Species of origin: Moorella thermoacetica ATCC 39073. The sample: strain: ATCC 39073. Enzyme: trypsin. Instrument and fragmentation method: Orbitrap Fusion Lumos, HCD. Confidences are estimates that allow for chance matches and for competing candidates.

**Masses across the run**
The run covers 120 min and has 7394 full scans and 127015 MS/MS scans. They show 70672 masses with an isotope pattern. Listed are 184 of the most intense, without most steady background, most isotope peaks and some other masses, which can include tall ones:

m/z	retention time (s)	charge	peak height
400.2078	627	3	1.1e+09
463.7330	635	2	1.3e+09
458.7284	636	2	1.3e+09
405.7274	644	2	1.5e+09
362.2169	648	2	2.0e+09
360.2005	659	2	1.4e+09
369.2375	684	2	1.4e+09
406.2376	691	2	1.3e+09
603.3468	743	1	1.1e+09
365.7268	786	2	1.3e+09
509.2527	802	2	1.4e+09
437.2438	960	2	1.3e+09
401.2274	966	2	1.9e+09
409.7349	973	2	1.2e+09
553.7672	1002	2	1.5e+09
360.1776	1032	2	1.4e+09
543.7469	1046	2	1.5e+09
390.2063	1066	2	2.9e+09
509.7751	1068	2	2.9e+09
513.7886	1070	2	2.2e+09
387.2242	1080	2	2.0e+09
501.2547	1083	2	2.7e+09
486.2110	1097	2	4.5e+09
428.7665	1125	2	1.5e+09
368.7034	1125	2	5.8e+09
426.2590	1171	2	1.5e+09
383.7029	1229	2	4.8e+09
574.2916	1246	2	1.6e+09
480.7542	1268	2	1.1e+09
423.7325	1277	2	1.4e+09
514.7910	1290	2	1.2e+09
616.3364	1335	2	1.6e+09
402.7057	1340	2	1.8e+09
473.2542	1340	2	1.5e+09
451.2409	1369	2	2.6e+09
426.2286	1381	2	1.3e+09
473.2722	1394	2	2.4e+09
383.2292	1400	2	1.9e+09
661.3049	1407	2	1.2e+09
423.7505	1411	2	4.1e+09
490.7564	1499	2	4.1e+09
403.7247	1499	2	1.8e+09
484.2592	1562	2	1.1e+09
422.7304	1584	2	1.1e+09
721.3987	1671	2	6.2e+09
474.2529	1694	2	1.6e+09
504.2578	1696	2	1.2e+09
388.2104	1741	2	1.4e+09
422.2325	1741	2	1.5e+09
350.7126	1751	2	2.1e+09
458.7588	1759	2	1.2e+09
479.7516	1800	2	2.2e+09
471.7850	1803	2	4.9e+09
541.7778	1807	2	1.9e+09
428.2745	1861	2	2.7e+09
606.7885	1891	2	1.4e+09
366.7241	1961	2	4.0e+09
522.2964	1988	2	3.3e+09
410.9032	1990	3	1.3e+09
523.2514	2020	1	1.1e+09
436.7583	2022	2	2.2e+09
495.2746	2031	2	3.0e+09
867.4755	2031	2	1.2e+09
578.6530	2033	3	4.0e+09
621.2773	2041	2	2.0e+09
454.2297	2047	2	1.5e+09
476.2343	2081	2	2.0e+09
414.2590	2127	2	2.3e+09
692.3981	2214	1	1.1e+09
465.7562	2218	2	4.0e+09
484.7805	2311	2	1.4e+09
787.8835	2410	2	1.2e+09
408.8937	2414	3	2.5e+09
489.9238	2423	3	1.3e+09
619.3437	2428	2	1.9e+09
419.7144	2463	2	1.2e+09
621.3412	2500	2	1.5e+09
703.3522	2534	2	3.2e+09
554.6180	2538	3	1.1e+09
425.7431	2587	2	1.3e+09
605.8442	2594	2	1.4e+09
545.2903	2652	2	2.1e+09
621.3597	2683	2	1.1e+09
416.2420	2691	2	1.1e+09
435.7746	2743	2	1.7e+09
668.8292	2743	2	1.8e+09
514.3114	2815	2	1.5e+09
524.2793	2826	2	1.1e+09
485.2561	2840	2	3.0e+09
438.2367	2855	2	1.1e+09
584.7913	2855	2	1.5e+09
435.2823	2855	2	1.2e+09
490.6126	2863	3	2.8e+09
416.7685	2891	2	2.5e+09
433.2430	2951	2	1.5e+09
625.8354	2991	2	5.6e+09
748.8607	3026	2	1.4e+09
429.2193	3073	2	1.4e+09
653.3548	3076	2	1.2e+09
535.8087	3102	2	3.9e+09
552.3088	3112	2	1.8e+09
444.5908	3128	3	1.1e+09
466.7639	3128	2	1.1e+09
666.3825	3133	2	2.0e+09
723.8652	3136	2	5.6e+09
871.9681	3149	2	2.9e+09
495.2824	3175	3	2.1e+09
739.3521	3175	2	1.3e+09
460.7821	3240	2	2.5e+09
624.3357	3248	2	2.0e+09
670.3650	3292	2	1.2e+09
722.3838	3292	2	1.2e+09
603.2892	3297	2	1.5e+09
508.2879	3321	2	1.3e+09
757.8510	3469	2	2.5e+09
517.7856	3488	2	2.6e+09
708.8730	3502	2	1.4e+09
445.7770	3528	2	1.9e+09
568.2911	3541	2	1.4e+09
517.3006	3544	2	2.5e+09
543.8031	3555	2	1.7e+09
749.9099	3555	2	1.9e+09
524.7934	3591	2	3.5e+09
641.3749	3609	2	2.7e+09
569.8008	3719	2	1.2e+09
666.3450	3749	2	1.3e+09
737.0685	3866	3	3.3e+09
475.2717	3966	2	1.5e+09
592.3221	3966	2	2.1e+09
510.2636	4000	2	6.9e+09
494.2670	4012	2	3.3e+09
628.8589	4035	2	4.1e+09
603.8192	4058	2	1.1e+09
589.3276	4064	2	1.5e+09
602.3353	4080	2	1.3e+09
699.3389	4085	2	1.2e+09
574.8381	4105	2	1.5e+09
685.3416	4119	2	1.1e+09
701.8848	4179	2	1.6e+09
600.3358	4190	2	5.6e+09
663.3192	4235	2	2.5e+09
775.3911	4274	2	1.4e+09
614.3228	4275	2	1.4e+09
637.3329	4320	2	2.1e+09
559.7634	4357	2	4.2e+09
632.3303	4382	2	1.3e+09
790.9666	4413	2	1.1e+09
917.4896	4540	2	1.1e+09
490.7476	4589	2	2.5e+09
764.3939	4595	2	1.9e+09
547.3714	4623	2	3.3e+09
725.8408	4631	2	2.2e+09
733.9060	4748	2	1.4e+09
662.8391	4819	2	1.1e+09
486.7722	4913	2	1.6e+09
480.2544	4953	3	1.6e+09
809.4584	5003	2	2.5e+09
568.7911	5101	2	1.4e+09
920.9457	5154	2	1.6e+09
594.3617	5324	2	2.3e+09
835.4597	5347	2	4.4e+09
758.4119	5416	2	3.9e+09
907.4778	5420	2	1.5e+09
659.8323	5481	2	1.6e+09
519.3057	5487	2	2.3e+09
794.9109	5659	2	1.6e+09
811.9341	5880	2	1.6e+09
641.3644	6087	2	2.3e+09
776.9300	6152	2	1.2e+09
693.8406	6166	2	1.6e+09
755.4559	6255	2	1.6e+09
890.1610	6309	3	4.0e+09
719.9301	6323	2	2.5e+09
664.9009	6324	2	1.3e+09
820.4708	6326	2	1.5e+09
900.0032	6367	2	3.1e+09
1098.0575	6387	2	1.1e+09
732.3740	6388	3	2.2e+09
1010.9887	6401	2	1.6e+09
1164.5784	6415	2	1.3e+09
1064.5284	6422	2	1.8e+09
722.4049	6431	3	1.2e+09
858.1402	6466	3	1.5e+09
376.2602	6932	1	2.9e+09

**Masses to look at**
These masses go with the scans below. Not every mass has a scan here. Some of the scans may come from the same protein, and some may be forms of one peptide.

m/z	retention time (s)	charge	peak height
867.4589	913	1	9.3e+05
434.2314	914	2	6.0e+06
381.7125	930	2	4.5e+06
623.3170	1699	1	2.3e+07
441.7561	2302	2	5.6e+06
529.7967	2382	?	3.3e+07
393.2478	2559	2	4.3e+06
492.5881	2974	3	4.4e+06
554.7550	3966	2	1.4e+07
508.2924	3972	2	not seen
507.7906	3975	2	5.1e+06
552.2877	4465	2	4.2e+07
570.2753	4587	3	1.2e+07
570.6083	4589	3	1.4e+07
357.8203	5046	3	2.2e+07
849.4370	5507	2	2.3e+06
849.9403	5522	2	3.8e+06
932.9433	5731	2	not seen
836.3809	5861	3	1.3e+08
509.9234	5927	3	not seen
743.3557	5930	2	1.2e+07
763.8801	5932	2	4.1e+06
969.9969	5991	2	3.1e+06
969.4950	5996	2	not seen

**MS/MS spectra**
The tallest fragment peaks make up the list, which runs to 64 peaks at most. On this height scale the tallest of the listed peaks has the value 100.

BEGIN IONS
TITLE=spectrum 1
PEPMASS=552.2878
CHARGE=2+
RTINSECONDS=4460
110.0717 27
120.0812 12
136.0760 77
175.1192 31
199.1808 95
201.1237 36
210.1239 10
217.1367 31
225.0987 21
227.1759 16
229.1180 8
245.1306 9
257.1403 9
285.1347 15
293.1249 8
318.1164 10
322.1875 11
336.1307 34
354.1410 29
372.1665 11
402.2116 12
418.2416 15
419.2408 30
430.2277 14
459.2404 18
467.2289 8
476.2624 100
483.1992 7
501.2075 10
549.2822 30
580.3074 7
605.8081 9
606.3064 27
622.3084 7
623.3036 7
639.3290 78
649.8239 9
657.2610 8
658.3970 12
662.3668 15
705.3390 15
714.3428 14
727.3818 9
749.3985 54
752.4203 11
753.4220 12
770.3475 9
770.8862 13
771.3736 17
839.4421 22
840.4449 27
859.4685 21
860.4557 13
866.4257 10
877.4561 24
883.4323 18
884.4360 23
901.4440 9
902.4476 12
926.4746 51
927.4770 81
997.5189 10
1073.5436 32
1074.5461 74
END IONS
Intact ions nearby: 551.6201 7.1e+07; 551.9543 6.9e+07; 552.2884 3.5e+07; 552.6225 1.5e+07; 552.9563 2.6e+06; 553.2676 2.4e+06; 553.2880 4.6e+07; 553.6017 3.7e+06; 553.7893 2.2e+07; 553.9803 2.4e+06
Possible sequences: unknown

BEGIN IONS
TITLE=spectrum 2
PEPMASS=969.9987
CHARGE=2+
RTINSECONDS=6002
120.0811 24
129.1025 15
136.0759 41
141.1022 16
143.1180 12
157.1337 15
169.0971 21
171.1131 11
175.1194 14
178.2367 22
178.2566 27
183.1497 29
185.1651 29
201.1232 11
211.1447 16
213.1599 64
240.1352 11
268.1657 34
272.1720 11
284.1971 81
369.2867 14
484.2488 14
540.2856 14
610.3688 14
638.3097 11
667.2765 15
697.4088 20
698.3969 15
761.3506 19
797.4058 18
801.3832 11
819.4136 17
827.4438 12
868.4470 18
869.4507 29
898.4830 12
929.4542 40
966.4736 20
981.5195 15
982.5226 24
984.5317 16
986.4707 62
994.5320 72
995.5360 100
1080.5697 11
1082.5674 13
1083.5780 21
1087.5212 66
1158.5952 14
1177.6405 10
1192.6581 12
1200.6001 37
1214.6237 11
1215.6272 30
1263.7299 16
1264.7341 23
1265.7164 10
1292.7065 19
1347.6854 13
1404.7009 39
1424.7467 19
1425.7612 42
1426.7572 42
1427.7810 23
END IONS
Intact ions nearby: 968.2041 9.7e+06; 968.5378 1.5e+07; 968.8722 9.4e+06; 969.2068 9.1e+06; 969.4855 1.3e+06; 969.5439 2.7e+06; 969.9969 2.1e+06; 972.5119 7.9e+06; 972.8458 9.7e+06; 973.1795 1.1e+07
Possible sequences: {"GIYSLGFLTGPAPAEASMR at M+1": "confident, 98%"}
From: DUF502 domain-containing protein (Moth_0597, Q2RKW2)
Fragment assignments:
| m/z | ion |
|---|---|
| 1087.52 | y11 |
| 986.47 | y10 |
| 136.08 | immonium Y |
| 929.45 | y9 |
| 1404.70 | y14 |
| 1200.60 | y12 |
| 120.08 | immonium F |
| 761.35 | y7 |
| 175.12 | y1 |
| 1347.69 | y13 |
| 143.12 | a2 |
| 240.14 | int APA |
| 171.11 | b2 |
| 1177.64 | b12 |

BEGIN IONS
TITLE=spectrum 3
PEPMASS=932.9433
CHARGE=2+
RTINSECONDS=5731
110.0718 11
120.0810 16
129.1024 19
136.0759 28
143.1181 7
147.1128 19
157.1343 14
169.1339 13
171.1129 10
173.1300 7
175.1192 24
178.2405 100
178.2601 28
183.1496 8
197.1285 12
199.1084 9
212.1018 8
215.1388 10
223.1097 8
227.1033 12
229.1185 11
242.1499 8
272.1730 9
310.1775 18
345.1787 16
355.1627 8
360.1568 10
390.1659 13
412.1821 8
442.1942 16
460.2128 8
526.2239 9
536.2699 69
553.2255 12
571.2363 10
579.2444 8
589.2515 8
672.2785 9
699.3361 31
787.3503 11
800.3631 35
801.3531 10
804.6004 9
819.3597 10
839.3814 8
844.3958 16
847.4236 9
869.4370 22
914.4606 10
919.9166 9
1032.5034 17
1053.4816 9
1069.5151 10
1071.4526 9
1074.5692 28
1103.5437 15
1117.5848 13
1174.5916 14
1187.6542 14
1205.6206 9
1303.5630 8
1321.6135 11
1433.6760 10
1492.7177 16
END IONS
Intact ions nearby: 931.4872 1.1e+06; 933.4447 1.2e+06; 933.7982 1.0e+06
Possible sequences: {"SN[Deamidated]GLGGGFAAYGIYPEYK": "fairly confident, 90%"}
From: Glutamate synthase (NADPH) GltB1 subunit (Moth_1293, Q2RIY2)
Fragment assignments:
| m/z | ion |
|---|---|
| 536.27 | y4 |
| 699.34 | y5 |
| 136.08 | immonium Y |
| 869.44 | y7 |
| 147.11 | y1 |
| 129.10 | y1-H2O |
| 310.18 | y2 |
| 1032.50 | y8 |
| 1492.72 | y14 |
| 120.08 | immonium F |
| 1103.54 | y9 |
| 1174.59 | y10 |
| 390.17 | int YPE |
| 526.22 | b7-H2O |
| 1053.48 | b12 |
| 355.16 | b4-H2O |
| 412.18 | b5-H2O |

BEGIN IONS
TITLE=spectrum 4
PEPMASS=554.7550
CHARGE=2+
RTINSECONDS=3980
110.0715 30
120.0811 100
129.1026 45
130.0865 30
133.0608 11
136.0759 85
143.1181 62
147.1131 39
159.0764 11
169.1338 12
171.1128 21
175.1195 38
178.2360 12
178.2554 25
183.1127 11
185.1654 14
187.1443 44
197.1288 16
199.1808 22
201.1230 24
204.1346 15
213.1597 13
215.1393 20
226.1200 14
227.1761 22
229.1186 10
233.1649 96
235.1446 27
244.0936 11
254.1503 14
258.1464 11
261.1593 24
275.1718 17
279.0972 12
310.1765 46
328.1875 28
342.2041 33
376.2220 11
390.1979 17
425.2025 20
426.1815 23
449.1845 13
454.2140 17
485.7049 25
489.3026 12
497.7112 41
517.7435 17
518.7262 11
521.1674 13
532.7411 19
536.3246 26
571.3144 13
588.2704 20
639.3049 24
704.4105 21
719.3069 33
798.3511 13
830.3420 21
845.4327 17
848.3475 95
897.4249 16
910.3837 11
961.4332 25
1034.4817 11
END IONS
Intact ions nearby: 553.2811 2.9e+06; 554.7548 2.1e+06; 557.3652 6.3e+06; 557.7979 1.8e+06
Possible sequences: {"FLEMYDYK": "confident, 99%"}
From: Glutamate synthase (NADPH) GltB1 subunit (Moth_1293, Q2RIY2)
Fragment assignments:
| m/z | ion |
|---|---|
| 120.08 | immonium F |
| 233.16 | a2 |
| 848.35 | y6 |
| 136.08 | immonium Y |
| 310.18 | y2 |
| 129.10 | y1-H2O |
| 147.11 | y1 |
| 719.31 | y5 |
| 130.09 | y1-NH3 |
| 961.43 | y7 |
| 261.16 | b2 |
| 830.34 | y6-H2O |
| 588.27 | y4 |
| 425.20 | y3 |
| 390.20 | b3 |

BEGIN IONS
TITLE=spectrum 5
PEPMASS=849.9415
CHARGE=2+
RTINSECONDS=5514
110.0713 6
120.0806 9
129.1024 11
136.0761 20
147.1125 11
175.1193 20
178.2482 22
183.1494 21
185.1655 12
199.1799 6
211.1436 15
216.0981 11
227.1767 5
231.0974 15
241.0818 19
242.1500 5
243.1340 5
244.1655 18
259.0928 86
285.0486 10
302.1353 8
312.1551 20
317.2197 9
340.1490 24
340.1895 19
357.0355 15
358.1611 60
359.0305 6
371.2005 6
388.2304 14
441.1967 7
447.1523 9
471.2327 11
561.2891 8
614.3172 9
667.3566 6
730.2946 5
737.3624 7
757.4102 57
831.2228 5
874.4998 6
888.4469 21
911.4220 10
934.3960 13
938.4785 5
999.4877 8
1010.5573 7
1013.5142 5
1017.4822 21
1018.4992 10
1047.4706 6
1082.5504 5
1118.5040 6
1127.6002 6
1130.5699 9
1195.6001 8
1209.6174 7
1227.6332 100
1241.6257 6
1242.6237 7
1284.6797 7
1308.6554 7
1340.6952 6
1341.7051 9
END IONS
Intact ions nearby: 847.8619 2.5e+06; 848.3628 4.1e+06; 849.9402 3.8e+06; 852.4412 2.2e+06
Possible sequences: {"EEVIPLEMPVEDGLK at M+1": "confident, 99%"}
From: DUF502 domain-containing protein (Moth_0597, Q2RKW2)
Fragment assignments:
| m/z | ion |
|---|---|
| 1227.63 | y11 |
| 259.09 | b2 |
| 358.16 | b3 |
| 757.41 | y7 |
| 340.15 | b3-H2O |
| 183.15 | int IP-CO |
| 1017.48 | y9 |
| 888.45 | y8 |
| 241.08 | b2-H2O |
| 340.19 | int PLE |
| 231.10 | a2 |
| 211.14 | int IP |
| 129.10 | y1-H2O |
| 147.11 | y1 |
| 1341.71 | y12 13C |
| 614.32 | y11²⁺ |
| 317.22 | y3 |
| 1130.57 | y10 |
| 561.29 | y5 |
| 999.49 | y9-H2O |
| 441.20 | int PVED |
| 1209.62 | y11-H2O |
| 1340.70 | y12 |
| 243.13 | int LE |

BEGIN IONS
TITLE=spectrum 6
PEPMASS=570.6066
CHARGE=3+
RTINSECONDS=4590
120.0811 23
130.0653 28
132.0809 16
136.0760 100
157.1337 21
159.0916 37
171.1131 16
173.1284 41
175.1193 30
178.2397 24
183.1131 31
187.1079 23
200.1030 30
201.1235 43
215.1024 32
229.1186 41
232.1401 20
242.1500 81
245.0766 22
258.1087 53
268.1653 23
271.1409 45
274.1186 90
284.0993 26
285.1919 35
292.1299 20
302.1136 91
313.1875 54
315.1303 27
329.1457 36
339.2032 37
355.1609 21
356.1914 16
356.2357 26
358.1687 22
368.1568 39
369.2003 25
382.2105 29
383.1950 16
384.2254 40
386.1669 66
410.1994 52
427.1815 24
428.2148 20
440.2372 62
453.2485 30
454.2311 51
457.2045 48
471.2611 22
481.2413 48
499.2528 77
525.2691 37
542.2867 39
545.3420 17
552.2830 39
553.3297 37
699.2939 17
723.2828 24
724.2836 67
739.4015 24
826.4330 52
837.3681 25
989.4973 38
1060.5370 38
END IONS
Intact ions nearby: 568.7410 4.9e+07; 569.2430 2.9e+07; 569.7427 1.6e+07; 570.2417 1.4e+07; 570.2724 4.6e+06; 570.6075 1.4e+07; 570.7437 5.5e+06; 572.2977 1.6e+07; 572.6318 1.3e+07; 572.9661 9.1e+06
Possible sequences: {"LDEYQAYSWIAHGR at M+1": "fairly confident, 95%"}
From: Glutamate synthase (NADPH) GltB1 subunit (Moth_1293, Q2RIY2)
Fragment assignments:
| m/z | ion |
|---|---|
| 136.08 | immonium Y |
| 440.24 | y4 |
| 826.43 | y7 |
| 201.12 | a2 |
| 229.12 | b2 |
| 1060.54 | y9 |
| 989.50 | y8 |
| 159.09 | immonium W |
| 175.12 | y1 |
| 369.20 | y3 |
| 739.40 | y6 |
| 232.14 | y2 |

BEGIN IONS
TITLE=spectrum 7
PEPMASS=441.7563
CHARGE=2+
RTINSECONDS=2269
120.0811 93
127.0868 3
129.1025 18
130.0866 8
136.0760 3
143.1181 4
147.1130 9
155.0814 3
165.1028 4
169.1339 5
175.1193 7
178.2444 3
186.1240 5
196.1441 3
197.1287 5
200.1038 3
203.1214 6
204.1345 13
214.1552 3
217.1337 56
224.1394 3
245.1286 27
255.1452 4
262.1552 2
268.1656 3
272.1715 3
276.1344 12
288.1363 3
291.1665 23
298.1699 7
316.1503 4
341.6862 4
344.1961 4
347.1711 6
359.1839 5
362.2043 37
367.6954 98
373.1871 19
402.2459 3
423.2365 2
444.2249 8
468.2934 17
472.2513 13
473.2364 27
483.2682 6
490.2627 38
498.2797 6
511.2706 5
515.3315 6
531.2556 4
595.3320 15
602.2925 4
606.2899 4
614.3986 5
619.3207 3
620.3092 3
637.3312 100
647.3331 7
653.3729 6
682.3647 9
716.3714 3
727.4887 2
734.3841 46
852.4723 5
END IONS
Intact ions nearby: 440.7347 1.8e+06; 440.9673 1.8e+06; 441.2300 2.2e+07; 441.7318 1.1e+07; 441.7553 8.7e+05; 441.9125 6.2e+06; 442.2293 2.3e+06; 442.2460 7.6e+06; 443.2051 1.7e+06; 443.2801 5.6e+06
Possible sequences: unknown
Some peaks fit a peptide that may have been co-isolated: FPFQASGK, 2+, precursor 441.23. Ions: y1 147.11, y2 204.13, b2 245.13, y3 291.17, y4 362.20, y5 490.26, y6 637.33, y7 734.38

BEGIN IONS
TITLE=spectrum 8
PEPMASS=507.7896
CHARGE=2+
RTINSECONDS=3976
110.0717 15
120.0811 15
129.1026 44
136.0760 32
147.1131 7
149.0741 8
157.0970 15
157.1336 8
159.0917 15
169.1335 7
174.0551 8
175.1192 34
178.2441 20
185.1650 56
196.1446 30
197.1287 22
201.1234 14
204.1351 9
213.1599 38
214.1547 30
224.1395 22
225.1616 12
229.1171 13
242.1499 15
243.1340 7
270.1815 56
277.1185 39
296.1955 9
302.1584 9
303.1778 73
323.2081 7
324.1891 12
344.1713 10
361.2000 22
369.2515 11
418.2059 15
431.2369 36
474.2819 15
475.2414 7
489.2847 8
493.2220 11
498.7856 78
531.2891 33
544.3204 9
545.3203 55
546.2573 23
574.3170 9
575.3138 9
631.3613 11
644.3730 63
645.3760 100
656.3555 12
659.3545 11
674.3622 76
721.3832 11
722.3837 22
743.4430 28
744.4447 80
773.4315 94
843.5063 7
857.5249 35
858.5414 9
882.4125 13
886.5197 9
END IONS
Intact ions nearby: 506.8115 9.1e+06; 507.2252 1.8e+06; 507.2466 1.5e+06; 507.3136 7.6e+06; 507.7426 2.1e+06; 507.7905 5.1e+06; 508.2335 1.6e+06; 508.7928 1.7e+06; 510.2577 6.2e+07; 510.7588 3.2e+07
Possible sequences: {"QLVEAIWR": "confident, 99%"}
From: DUF502 domain-containing protein (Moth_0597, Q2RKW2)
Fragment assignments:
| m/z | ion |
|---|---|
| 773.43 | y6 |
| 498.79 | p-H2O²⁺ |
| 674.36 | y5 |
| 545.32 | y4 |
| 175.12 | y1 |
| 214.15 | a2 |
| 224.14 | b2-H2O |
| 361.20 | y2 |
| 242.15 | b2 |
| 474.28 | y3 |
| 159.09 | immonium W |
| 324.19 | b3-NH3 |
| 656.36 | y5-H2O |
| 344.17 | y2-NH3 |
| 886.52 | y7 |
| 323.21 | b3-H2O |
Probable co-eluting peptide: GVLVILDQR, 2+, precursor 506.81. Ions: b2 157.10, b3 270.18, y2 303.18, b4 369.25, y3 418.21, y4 531.29, y5 644.37, y6 743.44

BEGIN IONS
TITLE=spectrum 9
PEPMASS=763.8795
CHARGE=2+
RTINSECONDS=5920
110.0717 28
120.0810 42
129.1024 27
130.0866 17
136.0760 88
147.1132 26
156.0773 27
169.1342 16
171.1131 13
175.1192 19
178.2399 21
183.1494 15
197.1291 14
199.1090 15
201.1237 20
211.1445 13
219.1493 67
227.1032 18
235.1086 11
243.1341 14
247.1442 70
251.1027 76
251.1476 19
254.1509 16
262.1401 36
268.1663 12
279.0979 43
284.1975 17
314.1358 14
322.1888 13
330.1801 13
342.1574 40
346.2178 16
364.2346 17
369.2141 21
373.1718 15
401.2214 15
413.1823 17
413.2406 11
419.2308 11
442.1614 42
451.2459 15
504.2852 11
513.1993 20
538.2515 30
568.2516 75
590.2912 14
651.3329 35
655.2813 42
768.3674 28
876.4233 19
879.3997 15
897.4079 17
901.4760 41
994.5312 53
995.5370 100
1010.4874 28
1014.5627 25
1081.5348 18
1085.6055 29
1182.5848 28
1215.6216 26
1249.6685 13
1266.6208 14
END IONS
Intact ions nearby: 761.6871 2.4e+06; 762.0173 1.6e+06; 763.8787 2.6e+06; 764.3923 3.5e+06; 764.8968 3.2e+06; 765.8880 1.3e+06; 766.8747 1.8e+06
Possible sequences: {"DYYALHLLFEDK": "confident, 99%"}
From: Glutamate synthase (NADPH) GltB1 subunit (Moth_1293, Q2RIY2)
Fragment assignments:
| m/z | ion |
|---|---|
| 136.08 | immonium Y |
| 251.10 | a2 |
| 279.10 | b2 |
| 442.16 | b3 |
| 120.08 | immonium F |
| 901.48 | y7 |
| 262.14 | y2 |
| 651.33 | y5 |
| 538.25 | y4 |
| 1085.61 | y9 |
| 110.07 | immonium H |
| 129.10 | y1-H2O |
| 147.11 | y1 |
| 1014.56 | y8 |
| 513.20 | b4 |
| 876.42 | b7 |
| 364.23 | int LHL |
| 130.09 | y1-NH3 |
| 373.17 | y3-H2O |
| 451.25 | y7²⁺ |
| 322.19 | int ALH |

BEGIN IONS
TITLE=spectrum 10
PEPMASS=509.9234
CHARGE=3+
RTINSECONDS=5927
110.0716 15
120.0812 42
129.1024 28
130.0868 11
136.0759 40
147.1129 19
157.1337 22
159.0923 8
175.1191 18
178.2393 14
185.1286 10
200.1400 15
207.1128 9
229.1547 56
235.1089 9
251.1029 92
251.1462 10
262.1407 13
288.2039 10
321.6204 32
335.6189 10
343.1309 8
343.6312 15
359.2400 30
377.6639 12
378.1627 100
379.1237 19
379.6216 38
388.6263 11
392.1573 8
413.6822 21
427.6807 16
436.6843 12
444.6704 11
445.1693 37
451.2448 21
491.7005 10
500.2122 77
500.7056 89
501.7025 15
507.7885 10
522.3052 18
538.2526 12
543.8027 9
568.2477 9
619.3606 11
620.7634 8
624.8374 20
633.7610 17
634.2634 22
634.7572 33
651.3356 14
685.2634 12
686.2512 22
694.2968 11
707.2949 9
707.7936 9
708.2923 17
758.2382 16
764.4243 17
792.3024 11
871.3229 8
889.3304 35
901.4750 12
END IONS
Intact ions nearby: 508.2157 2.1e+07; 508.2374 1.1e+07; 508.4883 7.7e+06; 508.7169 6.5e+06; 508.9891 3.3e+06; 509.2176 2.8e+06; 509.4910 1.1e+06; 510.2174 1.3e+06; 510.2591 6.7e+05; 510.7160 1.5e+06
Possible sequences: {"DYYALHLLFEDK at M+1": "confident, 99%"}
From: Glutamate synthase (NADPH) GltB1 subunit (Moth_1293, Q2RIY2)
Fragment assignments:
| m/z | ion |
|---|---|
| 251.10 | a2 |
| 120.08 | immonium F |
| 136.08 | immonium Y |
| 129.10 | y1-H2O |
| 451.24 | y7²⁺ |
| 624.84 | y10²⁺ |
| 147.11 | y1 |
| 764.42 | y6 |
| 110.07 | immonium H |
| 651.34 | y5 |
| 262.14 | y2 |
| 538.25 | y4 |
| 901.48 | y7 |
| 130.09 | y1-NH3 |
| 507.79 | y8²⁺ |

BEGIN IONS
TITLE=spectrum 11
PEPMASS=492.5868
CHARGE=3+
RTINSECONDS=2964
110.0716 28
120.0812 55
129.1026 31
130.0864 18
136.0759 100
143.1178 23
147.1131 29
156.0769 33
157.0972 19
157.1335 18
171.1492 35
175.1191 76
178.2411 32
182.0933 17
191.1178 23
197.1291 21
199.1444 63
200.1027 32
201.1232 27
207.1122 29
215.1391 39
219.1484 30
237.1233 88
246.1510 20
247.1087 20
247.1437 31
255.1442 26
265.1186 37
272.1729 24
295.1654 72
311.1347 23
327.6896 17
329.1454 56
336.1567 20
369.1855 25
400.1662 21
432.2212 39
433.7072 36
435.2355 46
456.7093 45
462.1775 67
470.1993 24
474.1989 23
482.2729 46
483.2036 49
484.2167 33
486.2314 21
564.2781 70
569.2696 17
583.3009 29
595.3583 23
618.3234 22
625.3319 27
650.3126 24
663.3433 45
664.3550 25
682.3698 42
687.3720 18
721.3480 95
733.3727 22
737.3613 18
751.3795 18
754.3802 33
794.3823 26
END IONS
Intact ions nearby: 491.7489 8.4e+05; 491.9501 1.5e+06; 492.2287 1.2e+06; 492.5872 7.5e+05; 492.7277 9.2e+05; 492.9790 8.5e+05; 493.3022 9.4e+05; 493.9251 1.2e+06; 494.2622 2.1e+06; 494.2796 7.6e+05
Possible sequences: {"AFQHVVMVEYPR": "confident, 99%"}
From: DUF502 domain-containing protein (Moth_0597, Q2RKW2)
Fragment assignments:
| m/z | ion |
|---|---|
| 136.08 | immonium Y |
| 175.12 | y1 |
| 564.28 | y4 |
| 120.08 | immonium F |
| 435.24 | y3 |
| 663.34 | y5 |
| 682.37 | b6 |
| 583.30 | b5 |
| 110.07 | immonium H |
| 794.38 | y6 |
| 255.14 | y2-NH3 |
| 664.36 | b6-H2O |
| 272.17 | y2 |
| 191.12 | a2 |
Probable co-eluting peptide: RPDIIQESSYLR, 3+, precursor 492.93. Ions: b3 369.19, b4 482.27, b5 595.36, y5 625.33

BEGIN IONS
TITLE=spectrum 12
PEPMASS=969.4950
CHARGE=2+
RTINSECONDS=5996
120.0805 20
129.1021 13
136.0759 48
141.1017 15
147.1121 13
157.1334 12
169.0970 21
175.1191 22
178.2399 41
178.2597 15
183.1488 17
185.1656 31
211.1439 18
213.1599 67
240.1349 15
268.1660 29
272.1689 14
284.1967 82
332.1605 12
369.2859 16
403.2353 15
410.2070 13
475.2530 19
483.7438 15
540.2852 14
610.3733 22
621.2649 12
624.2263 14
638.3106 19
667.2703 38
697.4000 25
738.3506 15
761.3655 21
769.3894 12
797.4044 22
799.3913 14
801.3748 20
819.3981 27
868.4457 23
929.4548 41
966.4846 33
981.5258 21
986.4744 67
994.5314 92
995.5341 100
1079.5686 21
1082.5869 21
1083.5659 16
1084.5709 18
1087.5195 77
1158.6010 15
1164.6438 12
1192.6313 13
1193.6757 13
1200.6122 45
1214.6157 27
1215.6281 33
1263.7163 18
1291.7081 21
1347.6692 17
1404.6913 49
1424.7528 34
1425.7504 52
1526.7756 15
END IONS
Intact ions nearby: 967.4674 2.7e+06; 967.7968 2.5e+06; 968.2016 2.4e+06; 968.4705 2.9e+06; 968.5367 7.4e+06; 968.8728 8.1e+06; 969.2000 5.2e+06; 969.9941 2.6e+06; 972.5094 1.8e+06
Possible sequences: {"GIYSLGFLTGPAPAEASMR": "fairly confident, 90%"}
From: DUF502 domain-containing protein (Moth_0597, Q2RKW2)
Fragment assignments:
| m/z | ion |
|---|---|
| 1087.52 | y11 |
| 986.47 | y10 |
| 1404.69 | y14 |
| 136.08 | immonium Y |
| 1200.61 | y12 |
| 929.45 | y9 |
| 175.12 | y1 |
| 761.37 | y7 |
| 120.08 | immonium F |
| 1347.67 | y13 |
| 240.13 | int APA |
Probable co-eluting peptide: VLAIPDDKEIVAITPLGYPAESPVAAPR, 3+, precursor 968.20. Ions: b2 213.16, b3 284.20, y7 697.40, b9 981.53, y10 994.53, b11 1193.68, y12 1214.62, y14 1424.75

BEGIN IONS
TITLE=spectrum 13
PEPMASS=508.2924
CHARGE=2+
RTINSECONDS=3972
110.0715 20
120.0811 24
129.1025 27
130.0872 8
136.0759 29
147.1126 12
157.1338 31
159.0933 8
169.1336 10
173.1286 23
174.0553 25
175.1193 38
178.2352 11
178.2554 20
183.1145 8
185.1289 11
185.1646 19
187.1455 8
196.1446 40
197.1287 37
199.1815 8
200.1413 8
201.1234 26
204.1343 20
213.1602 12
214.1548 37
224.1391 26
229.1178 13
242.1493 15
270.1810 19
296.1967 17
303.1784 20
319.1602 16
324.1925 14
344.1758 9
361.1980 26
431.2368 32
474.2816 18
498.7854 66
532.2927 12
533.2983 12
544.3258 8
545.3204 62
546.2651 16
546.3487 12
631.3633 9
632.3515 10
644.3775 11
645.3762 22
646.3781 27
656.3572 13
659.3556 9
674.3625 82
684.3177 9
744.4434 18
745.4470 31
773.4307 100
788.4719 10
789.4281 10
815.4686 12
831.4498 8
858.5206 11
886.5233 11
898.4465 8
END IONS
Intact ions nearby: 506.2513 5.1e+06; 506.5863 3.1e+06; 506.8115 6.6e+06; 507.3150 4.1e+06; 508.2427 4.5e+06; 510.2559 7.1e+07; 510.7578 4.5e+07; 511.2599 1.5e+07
Possible sequences: {"QLVEAIWR at M+1": "confident, 99%"}
From: DUF502 domain-containing protein (Moth_0597, Q2RKW2)
Fragment assignments:
| m/z | ion |
|---|---|
| 773.43 | y6 |
| 674.36 | y5 |
| 498.79 | p-H2O²⁺ |
| 545.32 | y4 |
| 175.12 | y1 |
| 214.15 | a2 |
| 224.14 | b2-H2O |
| 361.20 | y2 |
| 474.28 | y3 |
| 242.15 | b2 |
| 324.19 | b3-NH3 |
| 656.36 | y5-H2O |
| 886.52 | y7 |
| 344.18 | y2-NH3 |
| 159.09 | immonium W |

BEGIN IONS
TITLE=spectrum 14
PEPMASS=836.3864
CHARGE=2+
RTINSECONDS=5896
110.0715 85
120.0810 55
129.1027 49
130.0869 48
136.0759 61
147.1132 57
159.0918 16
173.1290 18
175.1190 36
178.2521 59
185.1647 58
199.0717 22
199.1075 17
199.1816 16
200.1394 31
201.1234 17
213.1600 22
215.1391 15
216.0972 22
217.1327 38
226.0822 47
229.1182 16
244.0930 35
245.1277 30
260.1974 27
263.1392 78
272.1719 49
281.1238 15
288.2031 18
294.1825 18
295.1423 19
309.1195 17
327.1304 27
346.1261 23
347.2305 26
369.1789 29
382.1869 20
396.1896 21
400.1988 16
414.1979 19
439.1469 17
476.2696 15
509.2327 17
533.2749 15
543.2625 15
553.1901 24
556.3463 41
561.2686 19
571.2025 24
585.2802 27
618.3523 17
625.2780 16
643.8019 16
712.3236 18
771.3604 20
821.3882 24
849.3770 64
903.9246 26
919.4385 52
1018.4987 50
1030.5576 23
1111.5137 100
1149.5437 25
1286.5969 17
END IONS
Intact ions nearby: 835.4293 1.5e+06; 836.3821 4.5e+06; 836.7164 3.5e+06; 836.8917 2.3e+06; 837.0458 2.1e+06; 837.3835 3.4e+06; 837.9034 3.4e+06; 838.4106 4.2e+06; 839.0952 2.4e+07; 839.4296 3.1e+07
Possible sequences: {"FPTNTPGWWGGAHPF": "fairly confident, 85%", "another sequence or form": "doubtful, 15%"}
From: Glutamate synthase (NADPH) GltB1 subunit (Moth_1293, Q2RIY2)
Fragment assignments:
| m/z | ion |
|---|---|
| 1111.51 | y10 |
| 110.07 | immonium H |
| 263.14 | y2 |
| 120.08 | immonium F |
| 217.13 | a2 |
| 245.13 | b2 |
| 585.28 | y6 |
| 771.36 | y7 |
| 382.19 | y3-H2O |
| 414.20 | int PTNT |
| 561.27 | b5 |
| 400.20 | y3 |
| 159.09 | immonium W |
| 543.26 | b5-H2O |
| 533.27 | a5 |

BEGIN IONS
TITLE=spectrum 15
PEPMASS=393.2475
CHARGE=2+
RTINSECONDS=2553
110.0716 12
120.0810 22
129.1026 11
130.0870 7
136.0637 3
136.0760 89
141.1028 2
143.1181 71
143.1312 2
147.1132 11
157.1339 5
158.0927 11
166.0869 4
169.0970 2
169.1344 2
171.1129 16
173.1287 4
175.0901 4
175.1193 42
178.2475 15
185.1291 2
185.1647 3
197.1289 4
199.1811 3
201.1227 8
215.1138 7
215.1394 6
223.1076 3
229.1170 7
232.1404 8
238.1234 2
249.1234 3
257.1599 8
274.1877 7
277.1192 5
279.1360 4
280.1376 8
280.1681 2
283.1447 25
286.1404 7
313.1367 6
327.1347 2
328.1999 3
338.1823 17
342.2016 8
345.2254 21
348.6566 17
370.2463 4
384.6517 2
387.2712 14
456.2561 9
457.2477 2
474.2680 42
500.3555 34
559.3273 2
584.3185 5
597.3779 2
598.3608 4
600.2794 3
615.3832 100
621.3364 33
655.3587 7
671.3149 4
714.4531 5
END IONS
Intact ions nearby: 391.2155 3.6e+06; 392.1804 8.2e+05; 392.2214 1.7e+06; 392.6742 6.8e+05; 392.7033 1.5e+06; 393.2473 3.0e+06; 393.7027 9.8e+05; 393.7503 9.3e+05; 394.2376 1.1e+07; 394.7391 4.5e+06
Possible sequences: {"AVDLLVR": "confident, 99%"}
From: Glutamate synthase (NADPH) GltB1 subunit (Moth_1293, Q2RIY2)
Fragment assignments:
| m/z | ion |
|---|---|
| 615.38 | y5 |
| 143.12 | a2 |
| 175.12 | y1 |
| 500.36 | y4 |
| 171.11 | b2 |
| 387.27 | y3 |
| 158.09 | y1-NH3 |
| 257.16 | y2-NH3 |
| 342.20 | int DLL |
| 201.12 | int DL-CO |
| 229.12 | int DL |
| 286.14 | b3 |
| 274.19 | y2 |
| 714.45 | y6 |
| 598.36 | y5-NH3 |
| 370.25 | y3-NH3 |
| 597.38 | y5-H2O |

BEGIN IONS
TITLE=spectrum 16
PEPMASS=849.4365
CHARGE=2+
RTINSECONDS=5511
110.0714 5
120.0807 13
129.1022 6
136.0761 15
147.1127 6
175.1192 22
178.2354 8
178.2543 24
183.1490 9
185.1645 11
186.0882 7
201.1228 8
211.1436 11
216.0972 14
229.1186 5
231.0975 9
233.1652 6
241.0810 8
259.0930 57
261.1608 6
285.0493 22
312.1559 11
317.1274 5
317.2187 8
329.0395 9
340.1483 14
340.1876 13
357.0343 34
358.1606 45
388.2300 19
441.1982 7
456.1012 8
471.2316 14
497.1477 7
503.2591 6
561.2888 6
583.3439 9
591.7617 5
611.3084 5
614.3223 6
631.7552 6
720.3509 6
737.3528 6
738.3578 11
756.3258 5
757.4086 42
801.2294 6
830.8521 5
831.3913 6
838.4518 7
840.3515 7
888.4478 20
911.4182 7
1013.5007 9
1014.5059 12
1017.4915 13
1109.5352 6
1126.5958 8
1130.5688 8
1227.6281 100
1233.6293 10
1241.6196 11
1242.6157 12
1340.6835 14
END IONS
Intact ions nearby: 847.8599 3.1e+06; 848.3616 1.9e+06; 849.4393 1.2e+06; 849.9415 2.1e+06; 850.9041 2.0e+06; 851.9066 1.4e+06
Possible sequences: {"EEVIPLEMPVEDGLK": "confident, 99%"}
From: DUF502 domain-containing protein (Moth_0597, Q2RKW2)
Fragment assignments:
| m/z | ion |
|---|---|
| 1227.63 | y11 |
| 259.09 | b2 |
| 358.16 | b3 |
| 757.41 | y7 |
| 888.45 | y8 |
| 340.15 | b3-H2O |
| 1017.49 | y9 |
| 340.19 | int PLE |
| 211.14 | int IP |
| 183.15 | int IP-CO |
| 231.10 | a2 |
| 1130.57 | y10 |
| 241.08 | b2-H2O |
| 201.12 | int EV-CO |
| 317.22 | y3 |
| 441.20 | int PVED |
| 129.10 | y1-H2O |
| 614.32 | y11²⁺ |
| 561.29 | y5 |
| 147.11 | y1 |
| 229.12 | int EV |

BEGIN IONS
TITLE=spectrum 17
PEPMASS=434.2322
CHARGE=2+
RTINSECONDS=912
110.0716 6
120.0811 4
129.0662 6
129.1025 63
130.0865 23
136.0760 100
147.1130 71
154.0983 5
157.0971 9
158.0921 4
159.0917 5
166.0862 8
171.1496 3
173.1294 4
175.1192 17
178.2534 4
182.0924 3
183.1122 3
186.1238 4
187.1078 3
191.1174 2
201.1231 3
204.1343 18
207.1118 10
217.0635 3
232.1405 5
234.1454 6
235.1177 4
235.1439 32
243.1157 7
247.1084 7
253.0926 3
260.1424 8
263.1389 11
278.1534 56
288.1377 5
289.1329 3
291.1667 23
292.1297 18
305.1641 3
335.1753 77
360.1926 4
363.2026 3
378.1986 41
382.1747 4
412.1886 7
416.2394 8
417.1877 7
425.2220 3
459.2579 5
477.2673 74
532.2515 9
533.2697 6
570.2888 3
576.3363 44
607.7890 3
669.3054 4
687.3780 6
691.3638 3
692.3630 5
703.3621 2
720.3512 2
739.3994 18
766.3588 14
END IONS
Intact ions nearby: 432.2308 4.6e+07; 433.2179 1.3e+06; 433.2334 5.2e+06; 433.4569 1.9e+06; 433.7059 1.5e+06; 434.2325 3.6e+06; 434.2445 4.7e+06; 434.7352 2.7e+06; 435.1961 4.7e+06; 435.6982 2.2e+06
Possible sequences: {"GAYVVSSGK": "confident, 99%"}
From: Glutamate synthase (NADPH) GltB1 subunit (Moth_1293, Q2RIY2)
Fragment assignments:
| m/z | ion |
|---|---|
| 136.08 | immonium Y |
| 477.27 | y5 |
| 147.11 | y1 |
| 129.10 | y1-H2O |
| 576.34 | y6 |
| 378.20 | y4 |
| 235.14 | int YV-CO |
| 291.17 | y3 |
| 130.09 | y1-NH3 |
| 739.40 | y7 |
| 204.13 | y2 |
| 292.13 | b3 |
| 263.14 | int YV |
| 129.07 | b2 |
| 459.26 | y5-H2O |
| 186.12 | y2-H2O |
| 360.19 | y4-H2O |
| 187.11 | y2-NH3 |

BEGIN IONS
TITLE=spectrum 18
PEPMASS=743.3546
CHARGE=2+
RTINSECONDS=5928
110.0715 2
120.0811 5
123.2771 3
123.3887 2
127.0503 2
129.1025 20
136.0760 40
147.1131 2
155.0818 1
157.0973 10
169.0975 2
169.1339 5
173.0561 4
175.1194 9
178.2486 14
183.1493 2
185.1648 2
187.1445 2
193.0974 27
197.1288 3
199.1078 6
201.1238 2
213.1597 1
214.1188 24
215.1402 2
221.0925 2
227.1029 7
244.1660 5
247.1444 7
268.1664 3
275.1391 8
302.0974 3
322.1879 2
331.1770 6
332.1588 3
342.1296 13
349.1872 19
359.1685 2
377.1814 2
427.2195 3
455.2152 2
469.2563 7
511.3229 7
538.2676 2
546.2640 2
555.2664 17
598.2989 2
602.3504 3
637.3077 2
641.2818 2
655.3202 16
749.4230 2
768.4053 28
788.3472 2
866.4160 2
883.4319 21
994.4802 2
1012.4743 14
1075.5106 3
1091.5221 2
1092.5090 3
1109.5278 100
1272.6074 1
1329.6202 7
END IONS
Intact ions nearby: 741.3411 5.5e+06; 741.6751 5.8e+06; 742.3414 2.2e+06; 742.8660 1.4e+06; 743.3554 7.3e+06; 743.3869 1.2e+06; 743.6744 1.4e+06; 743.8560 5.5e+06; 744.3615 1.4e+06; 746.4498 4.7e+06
Possible sequences: {"GVGYPEDIGEFFR": "confident, 99%"}
From: Glutamate synthase (NADPH) GltB1 subunit (Moth_1293, Q2RIY2)
Fragment assignments:
| m/z | ion |
|---|---|
| 1109.53 | y9 |
| 136.08 | immonium Y |
| 768.41 | y6 |
| 193.10 | int GY-CO |
| 214.12 | b3 |
| 883.43 | y7 |
| 129.10 | a2 |
| 349.19 | a4 |
| 555.27 | y9²⁺ |
| 655.32 | y5 |
| 1012.47 | y8 |
| 342.13 | int PED |
| 157.10 | b2 |
| 175.12 | y1 |
| 1329.62 | y11 |
| 227.10 | int PE |
| 469.26 | y3 |
| 199.11 | int PE-CO |
| 120.08 | immonium F |
| 1092.51 | y9-NH3 |
| 546.26 | y9-H2O²⁺ |
| 1091.52 | y9-H2O |
| 455.22 | int PEDI |
| 641.28 | int PEDIGE |
| 598.30 | y4 |
| 377.18 | b4 |
| 637.31 | y5-H2O |
| 221.09 | int GY |
| 322.19 | y2 |
| 359.17 | b4-H2O |

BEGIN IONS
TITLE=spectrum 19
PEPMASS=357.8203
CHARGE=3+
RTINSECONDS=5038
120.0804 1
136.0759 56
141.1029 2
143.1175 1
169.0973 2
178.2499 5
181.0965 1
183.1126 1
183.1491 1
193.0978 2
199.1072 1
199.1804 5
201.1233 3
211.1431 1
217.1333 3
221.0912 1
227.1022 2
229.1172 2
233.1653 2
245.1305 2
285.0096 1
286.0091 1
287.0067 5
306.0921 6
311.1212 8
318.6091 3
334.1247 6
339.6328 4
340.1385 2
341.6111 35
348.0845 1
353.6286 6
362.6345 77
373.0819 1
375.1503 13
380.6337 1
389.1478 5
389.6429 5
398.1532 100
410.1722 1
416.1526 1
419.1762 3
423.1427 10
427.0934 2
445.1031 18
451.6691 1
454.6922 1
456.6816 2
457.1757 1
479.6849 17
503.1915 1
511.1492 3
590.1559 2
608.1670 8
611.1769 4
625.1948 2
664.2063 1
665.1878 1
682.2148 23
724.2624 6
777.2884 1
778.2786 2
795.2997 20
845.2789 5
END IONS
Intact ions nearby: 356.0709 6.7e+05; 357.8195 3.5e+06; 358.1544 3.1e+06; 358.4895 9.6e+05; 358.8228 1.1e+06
Possible sequences: no reliable match

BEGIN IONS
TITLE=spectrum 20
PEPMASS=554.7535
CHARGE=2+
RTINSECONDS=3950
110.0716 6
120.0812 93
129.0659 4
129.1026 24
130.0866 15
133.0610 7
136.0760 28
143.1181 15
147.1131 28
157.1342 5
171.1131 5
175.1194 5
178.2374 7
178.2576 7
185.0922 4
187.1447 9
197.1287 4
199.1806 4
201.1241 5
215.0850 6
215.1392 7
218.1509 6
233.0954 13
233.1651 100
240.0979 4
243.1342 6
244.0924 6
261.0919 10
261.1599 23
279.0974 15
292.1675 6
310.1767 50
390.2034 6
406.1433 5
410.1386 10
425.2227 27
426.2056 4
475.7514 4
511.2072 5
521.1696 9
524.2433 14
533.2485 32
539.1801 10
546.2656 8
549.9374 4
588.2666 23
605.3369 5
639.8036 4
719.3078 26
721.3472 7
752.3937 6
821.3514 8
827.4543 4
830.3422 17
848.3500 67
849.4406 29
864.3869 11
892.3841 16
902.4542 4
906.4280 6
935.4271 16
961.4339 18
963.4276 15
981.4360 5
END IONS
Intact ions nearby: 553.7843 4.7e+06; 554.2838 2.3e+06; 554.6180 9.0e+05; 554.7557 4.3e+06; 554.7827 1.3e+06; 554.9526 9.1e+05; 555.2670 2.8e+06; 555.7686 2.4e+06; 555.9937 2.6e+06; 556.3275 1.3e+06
The same precursor as scan 4 and at about the same time. Shared peaks include scan 4's b2, b3, y1, y2, y4, y5, y6 and y7.
Possible sequences: {"FLEMYDYK": "confident, 99%"}
From: Glutamate synthase (NADPH) GltB1 subunit (Moth_1293, Q2RIY2)
Fragment assignments:
| m/z | ion |
|---|---|
| 233.17 | a2 |
| 120.08 | immonium F |
| 848.35 | y6 |
| 310.18 | y2 |
| 147.11 | y1 |
| 136.08 | immonium Y |
| 719.31 | y5 |
| 129.10 | y1-H2O |
| 261.16 | b2 |
| 588.27 | y4 |
| 961.43 | y7 |
| 830.34 | y6-H2O |
| 130.09 | y1-NH3 |
| 279.10 | int YD |
| 233.10 | int EM-CO |
| 410.14 | int MYD |
| 539.18 | int EMYD |
| 261.09 | int EM |
| 215.14 | int LE-CO |
| 243.13 | int LE |
| 292.17 | y2-H2O |
| 390.20 | b3 |

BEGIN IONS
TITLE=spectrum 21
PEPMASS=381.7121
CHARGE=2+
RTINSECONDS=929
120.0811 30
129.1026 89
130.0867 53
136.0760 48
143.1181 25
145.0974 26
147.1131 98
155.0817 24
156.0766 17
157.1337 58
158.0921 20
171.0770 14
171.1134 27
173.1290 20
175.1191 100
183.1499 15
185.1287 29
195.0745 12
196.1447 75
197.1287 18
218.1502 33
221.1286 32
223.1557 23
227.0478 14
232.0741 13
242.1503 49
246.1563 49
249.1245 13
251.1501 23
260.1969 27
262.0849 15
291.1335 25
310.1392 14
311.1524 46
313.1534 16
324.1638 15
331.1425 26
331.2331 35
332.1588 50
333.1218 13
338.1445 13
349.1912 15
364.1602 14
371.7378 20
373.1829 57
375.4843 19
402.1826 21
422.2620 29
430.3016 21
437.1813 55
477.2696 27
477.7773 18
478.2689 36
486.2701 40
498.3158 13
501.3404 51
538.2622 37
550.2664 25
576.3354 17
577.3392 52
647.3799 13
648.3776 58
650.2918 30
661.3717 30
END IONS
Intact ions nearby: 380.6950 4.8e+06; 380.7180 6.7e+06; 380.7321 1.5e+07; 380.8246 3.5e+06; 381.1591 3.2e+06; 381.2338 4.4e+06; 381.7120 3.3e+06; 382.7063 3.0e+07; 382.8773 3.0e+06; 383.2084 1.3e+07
Possible sequences: {"TC[Carbamidomethyl]AVAIK": "tentative, 50%", "TC[Carbamidomethyl]AVALK": "tentative, 50%"}
These differ only by I and L, which have the same mass.
From: Formate dehydrogenase alpha subunit (fdhA, Q2RG40)
Fragment assignments (top candidate):
| m/z | ion |
|---|---|
| 147.11 | y1 |
| 129.10 | y1-H2O |
| 130.09 | y1-NH3 |
| 501.34 | y5 |
| 331.23 | y3 |
| 661.37 | y6 |
| 260.20 | y2 |
| 430.30 | y4 |
| 262.08 | b2 |
| 333.12 | b3 |

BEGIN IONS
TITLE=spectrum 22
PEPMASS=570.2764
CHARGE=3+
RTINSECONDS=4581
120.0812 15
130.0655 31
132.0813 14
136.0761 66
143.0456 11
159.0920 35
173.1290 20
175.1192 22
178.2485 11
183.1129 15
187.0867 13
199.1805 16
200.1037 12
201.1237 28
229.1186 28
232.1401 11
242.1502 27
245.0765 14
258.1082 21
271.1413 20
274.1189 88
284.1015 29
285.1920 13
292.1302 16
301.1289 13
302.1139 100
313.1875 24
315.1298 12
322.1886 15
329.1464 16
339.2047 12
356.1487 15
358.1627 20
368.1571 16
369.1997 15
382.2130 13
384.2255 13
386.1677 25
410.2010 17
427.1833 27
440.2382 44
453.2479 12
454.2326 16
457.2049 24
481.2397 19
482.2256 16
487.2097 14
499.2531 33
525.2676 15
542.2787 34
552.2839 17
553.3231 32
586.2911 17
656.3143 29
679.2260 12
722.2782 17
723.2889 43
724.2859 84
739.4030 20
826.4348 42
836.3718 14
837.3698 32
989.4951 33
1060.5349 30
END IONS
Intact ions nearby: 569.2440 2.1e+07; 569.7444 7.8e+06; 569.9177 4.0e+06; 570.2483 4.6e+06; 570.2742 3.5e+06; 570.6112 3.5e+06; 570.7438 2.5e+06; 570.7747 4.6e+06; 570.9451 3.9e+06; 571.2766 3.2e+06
Possible sequences: {"LDEYQAYSWIAHGR": "confident, 99%"}
From: Glutamate synthase (NADPH) GltB1 subunit (Moth_1293, Q2RIY2)
Fragment assignments:
| m/z | ion |
|---|---|
| 136.08 | immonium Y |
| 440.24 | y4 |
| 826.43 | y7 |
| 159.09 | immonium W |
| 989.50 | y8 |
| 553.32 | y5 |
| 1060.53 | y9 |
| 229.12 | b2 |
| 201.12 | a2 |
| 175.12 | y1 |
| 358.16 | b3 |
| 739.40 | y6 |
| 586.29 | y10-NH3²⁺ |
| 369.20 | y3 |
| 322.19 | int IAH |
| 232.14 | y2 |

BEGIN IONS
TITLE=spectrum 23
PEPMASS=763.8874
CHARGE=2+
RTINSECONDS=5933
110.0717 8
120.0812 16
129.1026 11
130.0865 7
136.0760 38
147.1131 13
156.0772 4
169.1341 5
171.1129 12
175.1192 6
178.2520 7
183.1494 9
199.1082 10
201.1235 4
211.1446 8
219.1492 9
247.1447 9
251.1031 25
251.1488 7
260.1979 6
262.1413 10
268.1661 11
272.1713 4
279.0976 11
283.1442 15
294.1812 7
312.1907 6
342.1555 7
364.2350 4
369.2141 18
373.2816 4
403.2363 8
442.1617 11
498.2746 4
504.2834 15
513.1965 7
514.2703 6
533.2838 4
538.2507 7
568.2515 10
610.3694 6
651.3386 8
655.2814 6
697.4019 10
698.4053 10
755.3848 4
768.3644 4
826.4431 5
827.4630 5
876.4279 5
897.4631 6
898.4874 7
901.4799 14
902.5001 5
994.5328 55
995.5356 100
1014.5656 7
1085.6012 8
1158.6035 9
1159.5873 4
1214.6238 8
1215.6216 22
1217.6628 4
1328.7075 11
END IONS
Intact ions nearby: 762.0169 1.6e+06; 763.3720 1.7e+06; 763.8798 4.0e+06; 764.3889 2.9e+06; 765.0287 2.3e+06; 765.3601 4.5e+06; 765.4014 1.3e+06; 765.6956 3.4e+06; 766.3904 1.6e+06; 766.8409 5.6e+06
The same precursor as scan 9 and at about the same time. Shared peaks include scan 9's b7, y1, y2, y4, y5, y7, y8 and y9.
Possible sequences: {"DYYALHLLFEDK": "fairly confident, 90%"}
From: Glutamate synthase (NADPH) GltB1 subunit (Moth_1293, Q2RIY2)
Fragment assignments:
| m/z | ion |
|---|---|
| 136.08 | immonium Y |
| 251.10 | a2 |
| 120.08 | immonium F |
| 901.48 | y7 |
| 147.11 | y1 |
| 442.16 | b3 |
| 279.10 | b2 |
| 129.10 | y1-H2O |
| 262.14 | y2 |
| 1085.60 | y9 |
| 651.34 | y5 |
| 110.07 | immonium H |
| 1014.57 | y8 |
| 130.09 | y1-NH3 |
| 538.25 | y4 |
| 513.20 | b4 |
| 876.43 | b7 |
| 364.24 | int LHL |

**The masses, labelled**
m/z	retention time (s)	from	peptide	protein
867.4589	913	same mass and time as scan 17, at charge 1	GAYVVSSGK	Glutamate synthase (NADPH) GltB1 subunit (Q2RIY2)
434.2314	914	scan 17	GAYVVSSGK	Glutamate synthase (NADPH) GltB1 subunit (Q2RIY2)
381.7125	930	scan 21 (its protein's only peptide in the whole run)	TC[Carbamidomethyl]AVAIK (I or L uncertain)	fdhA (rests on one peptide)
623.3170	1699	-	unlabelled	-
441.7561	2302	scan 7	unlabelled	-
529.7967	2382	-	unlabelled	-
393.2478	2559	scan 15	AVDLLVR	Glutamate synthase (NADPH) GltB1 subunit (Q2RIY2)
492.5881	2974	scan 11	AFQHVVMVEYPR	DUF502 domain-containing protein (Q2RKW2)
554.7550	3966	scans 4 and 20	FLEMYDYK	Glutamate synthase (NADPH) GltB1 subunit (Q2RIY2)
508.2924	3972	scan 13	QLVEAIWR at M+1	DUF502 domain-containing protein (Q2RKW2)
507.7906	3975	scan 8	QLVEAIWR	DUF502 domain-containing protein (Q2RKW2)
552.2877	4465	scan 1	unlabelled	-
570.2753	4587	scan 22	LDEYQAYSWIAHGR	Glutamate synthase (NADPH) GltB1 subunit (Q2RIY2)
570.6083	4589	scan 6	LDEYQAYSWIAHGR at M+1	Glutamate synthase (NADPH) GltB1 subunit (Q2RIY2)
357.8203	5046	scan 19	unlabelled	-
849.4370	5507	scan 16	EEVIPLEMPVEDGLK	DUF502 domain-containing protein (Q2RKW2)
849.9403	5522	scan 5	EEVIPLEMPVEDGLK at M+1	DUF502 domain-containing protein (Q2RKW2)
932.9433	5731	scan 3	SN[Deamidated]GLGGGFAAYGIYPEYK	Glutamate synthase (NADPH) GltB1 subunit (Q2RIY2)
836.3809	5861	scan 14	FPTNTPGWWGGAHPF	Glutamate synthase (NADPH) GltB1 subunit (Q2RIY2)
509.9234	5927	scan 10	DYYALHLLFEDK at M+1	Glutamate synthase (NADPH) GltB1 subunit (Q2RIY2)
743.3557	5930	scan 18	GVGYPEDIGEFFR	Glutamate synthase (NADPH) GltB1 subunit (Q2RIY2)
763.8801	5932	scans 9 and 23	DYYALHLLFEDK	Glutamate synthase (NADPH) GltB1 subunit (Q2RIY2)
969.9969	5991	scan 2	GIYSLGFLTGPAPAEASMR at M+1	DUF502 domain-containing protein (Q2RKW2)
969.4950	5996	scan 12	GIYSLGFLTGPAPAEASMR	DUF502 domain-containing protein (Q2RKW2)

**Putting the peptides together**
- Scans 2, 5, 8, 11, 12, 13 and 16: 4 peptides of DUF502 domain-containing protein (Moth_0597, Q2RKW2). These scans cover residues 98-105, 110-121, 123-141 and 168-182 of its 229 residues.
- Scans 3, 4, 6, 9, 10, 14, 15, 17, 18, 20, 22 and 23: 8 peptides of Glutamate synthase (NADPH) GltB1 subunit (Moth_1293, Q2RIY2). These scans cover residues 42-71, 143-151, 158-199, 221-228 and 241-247 of its 368 residues.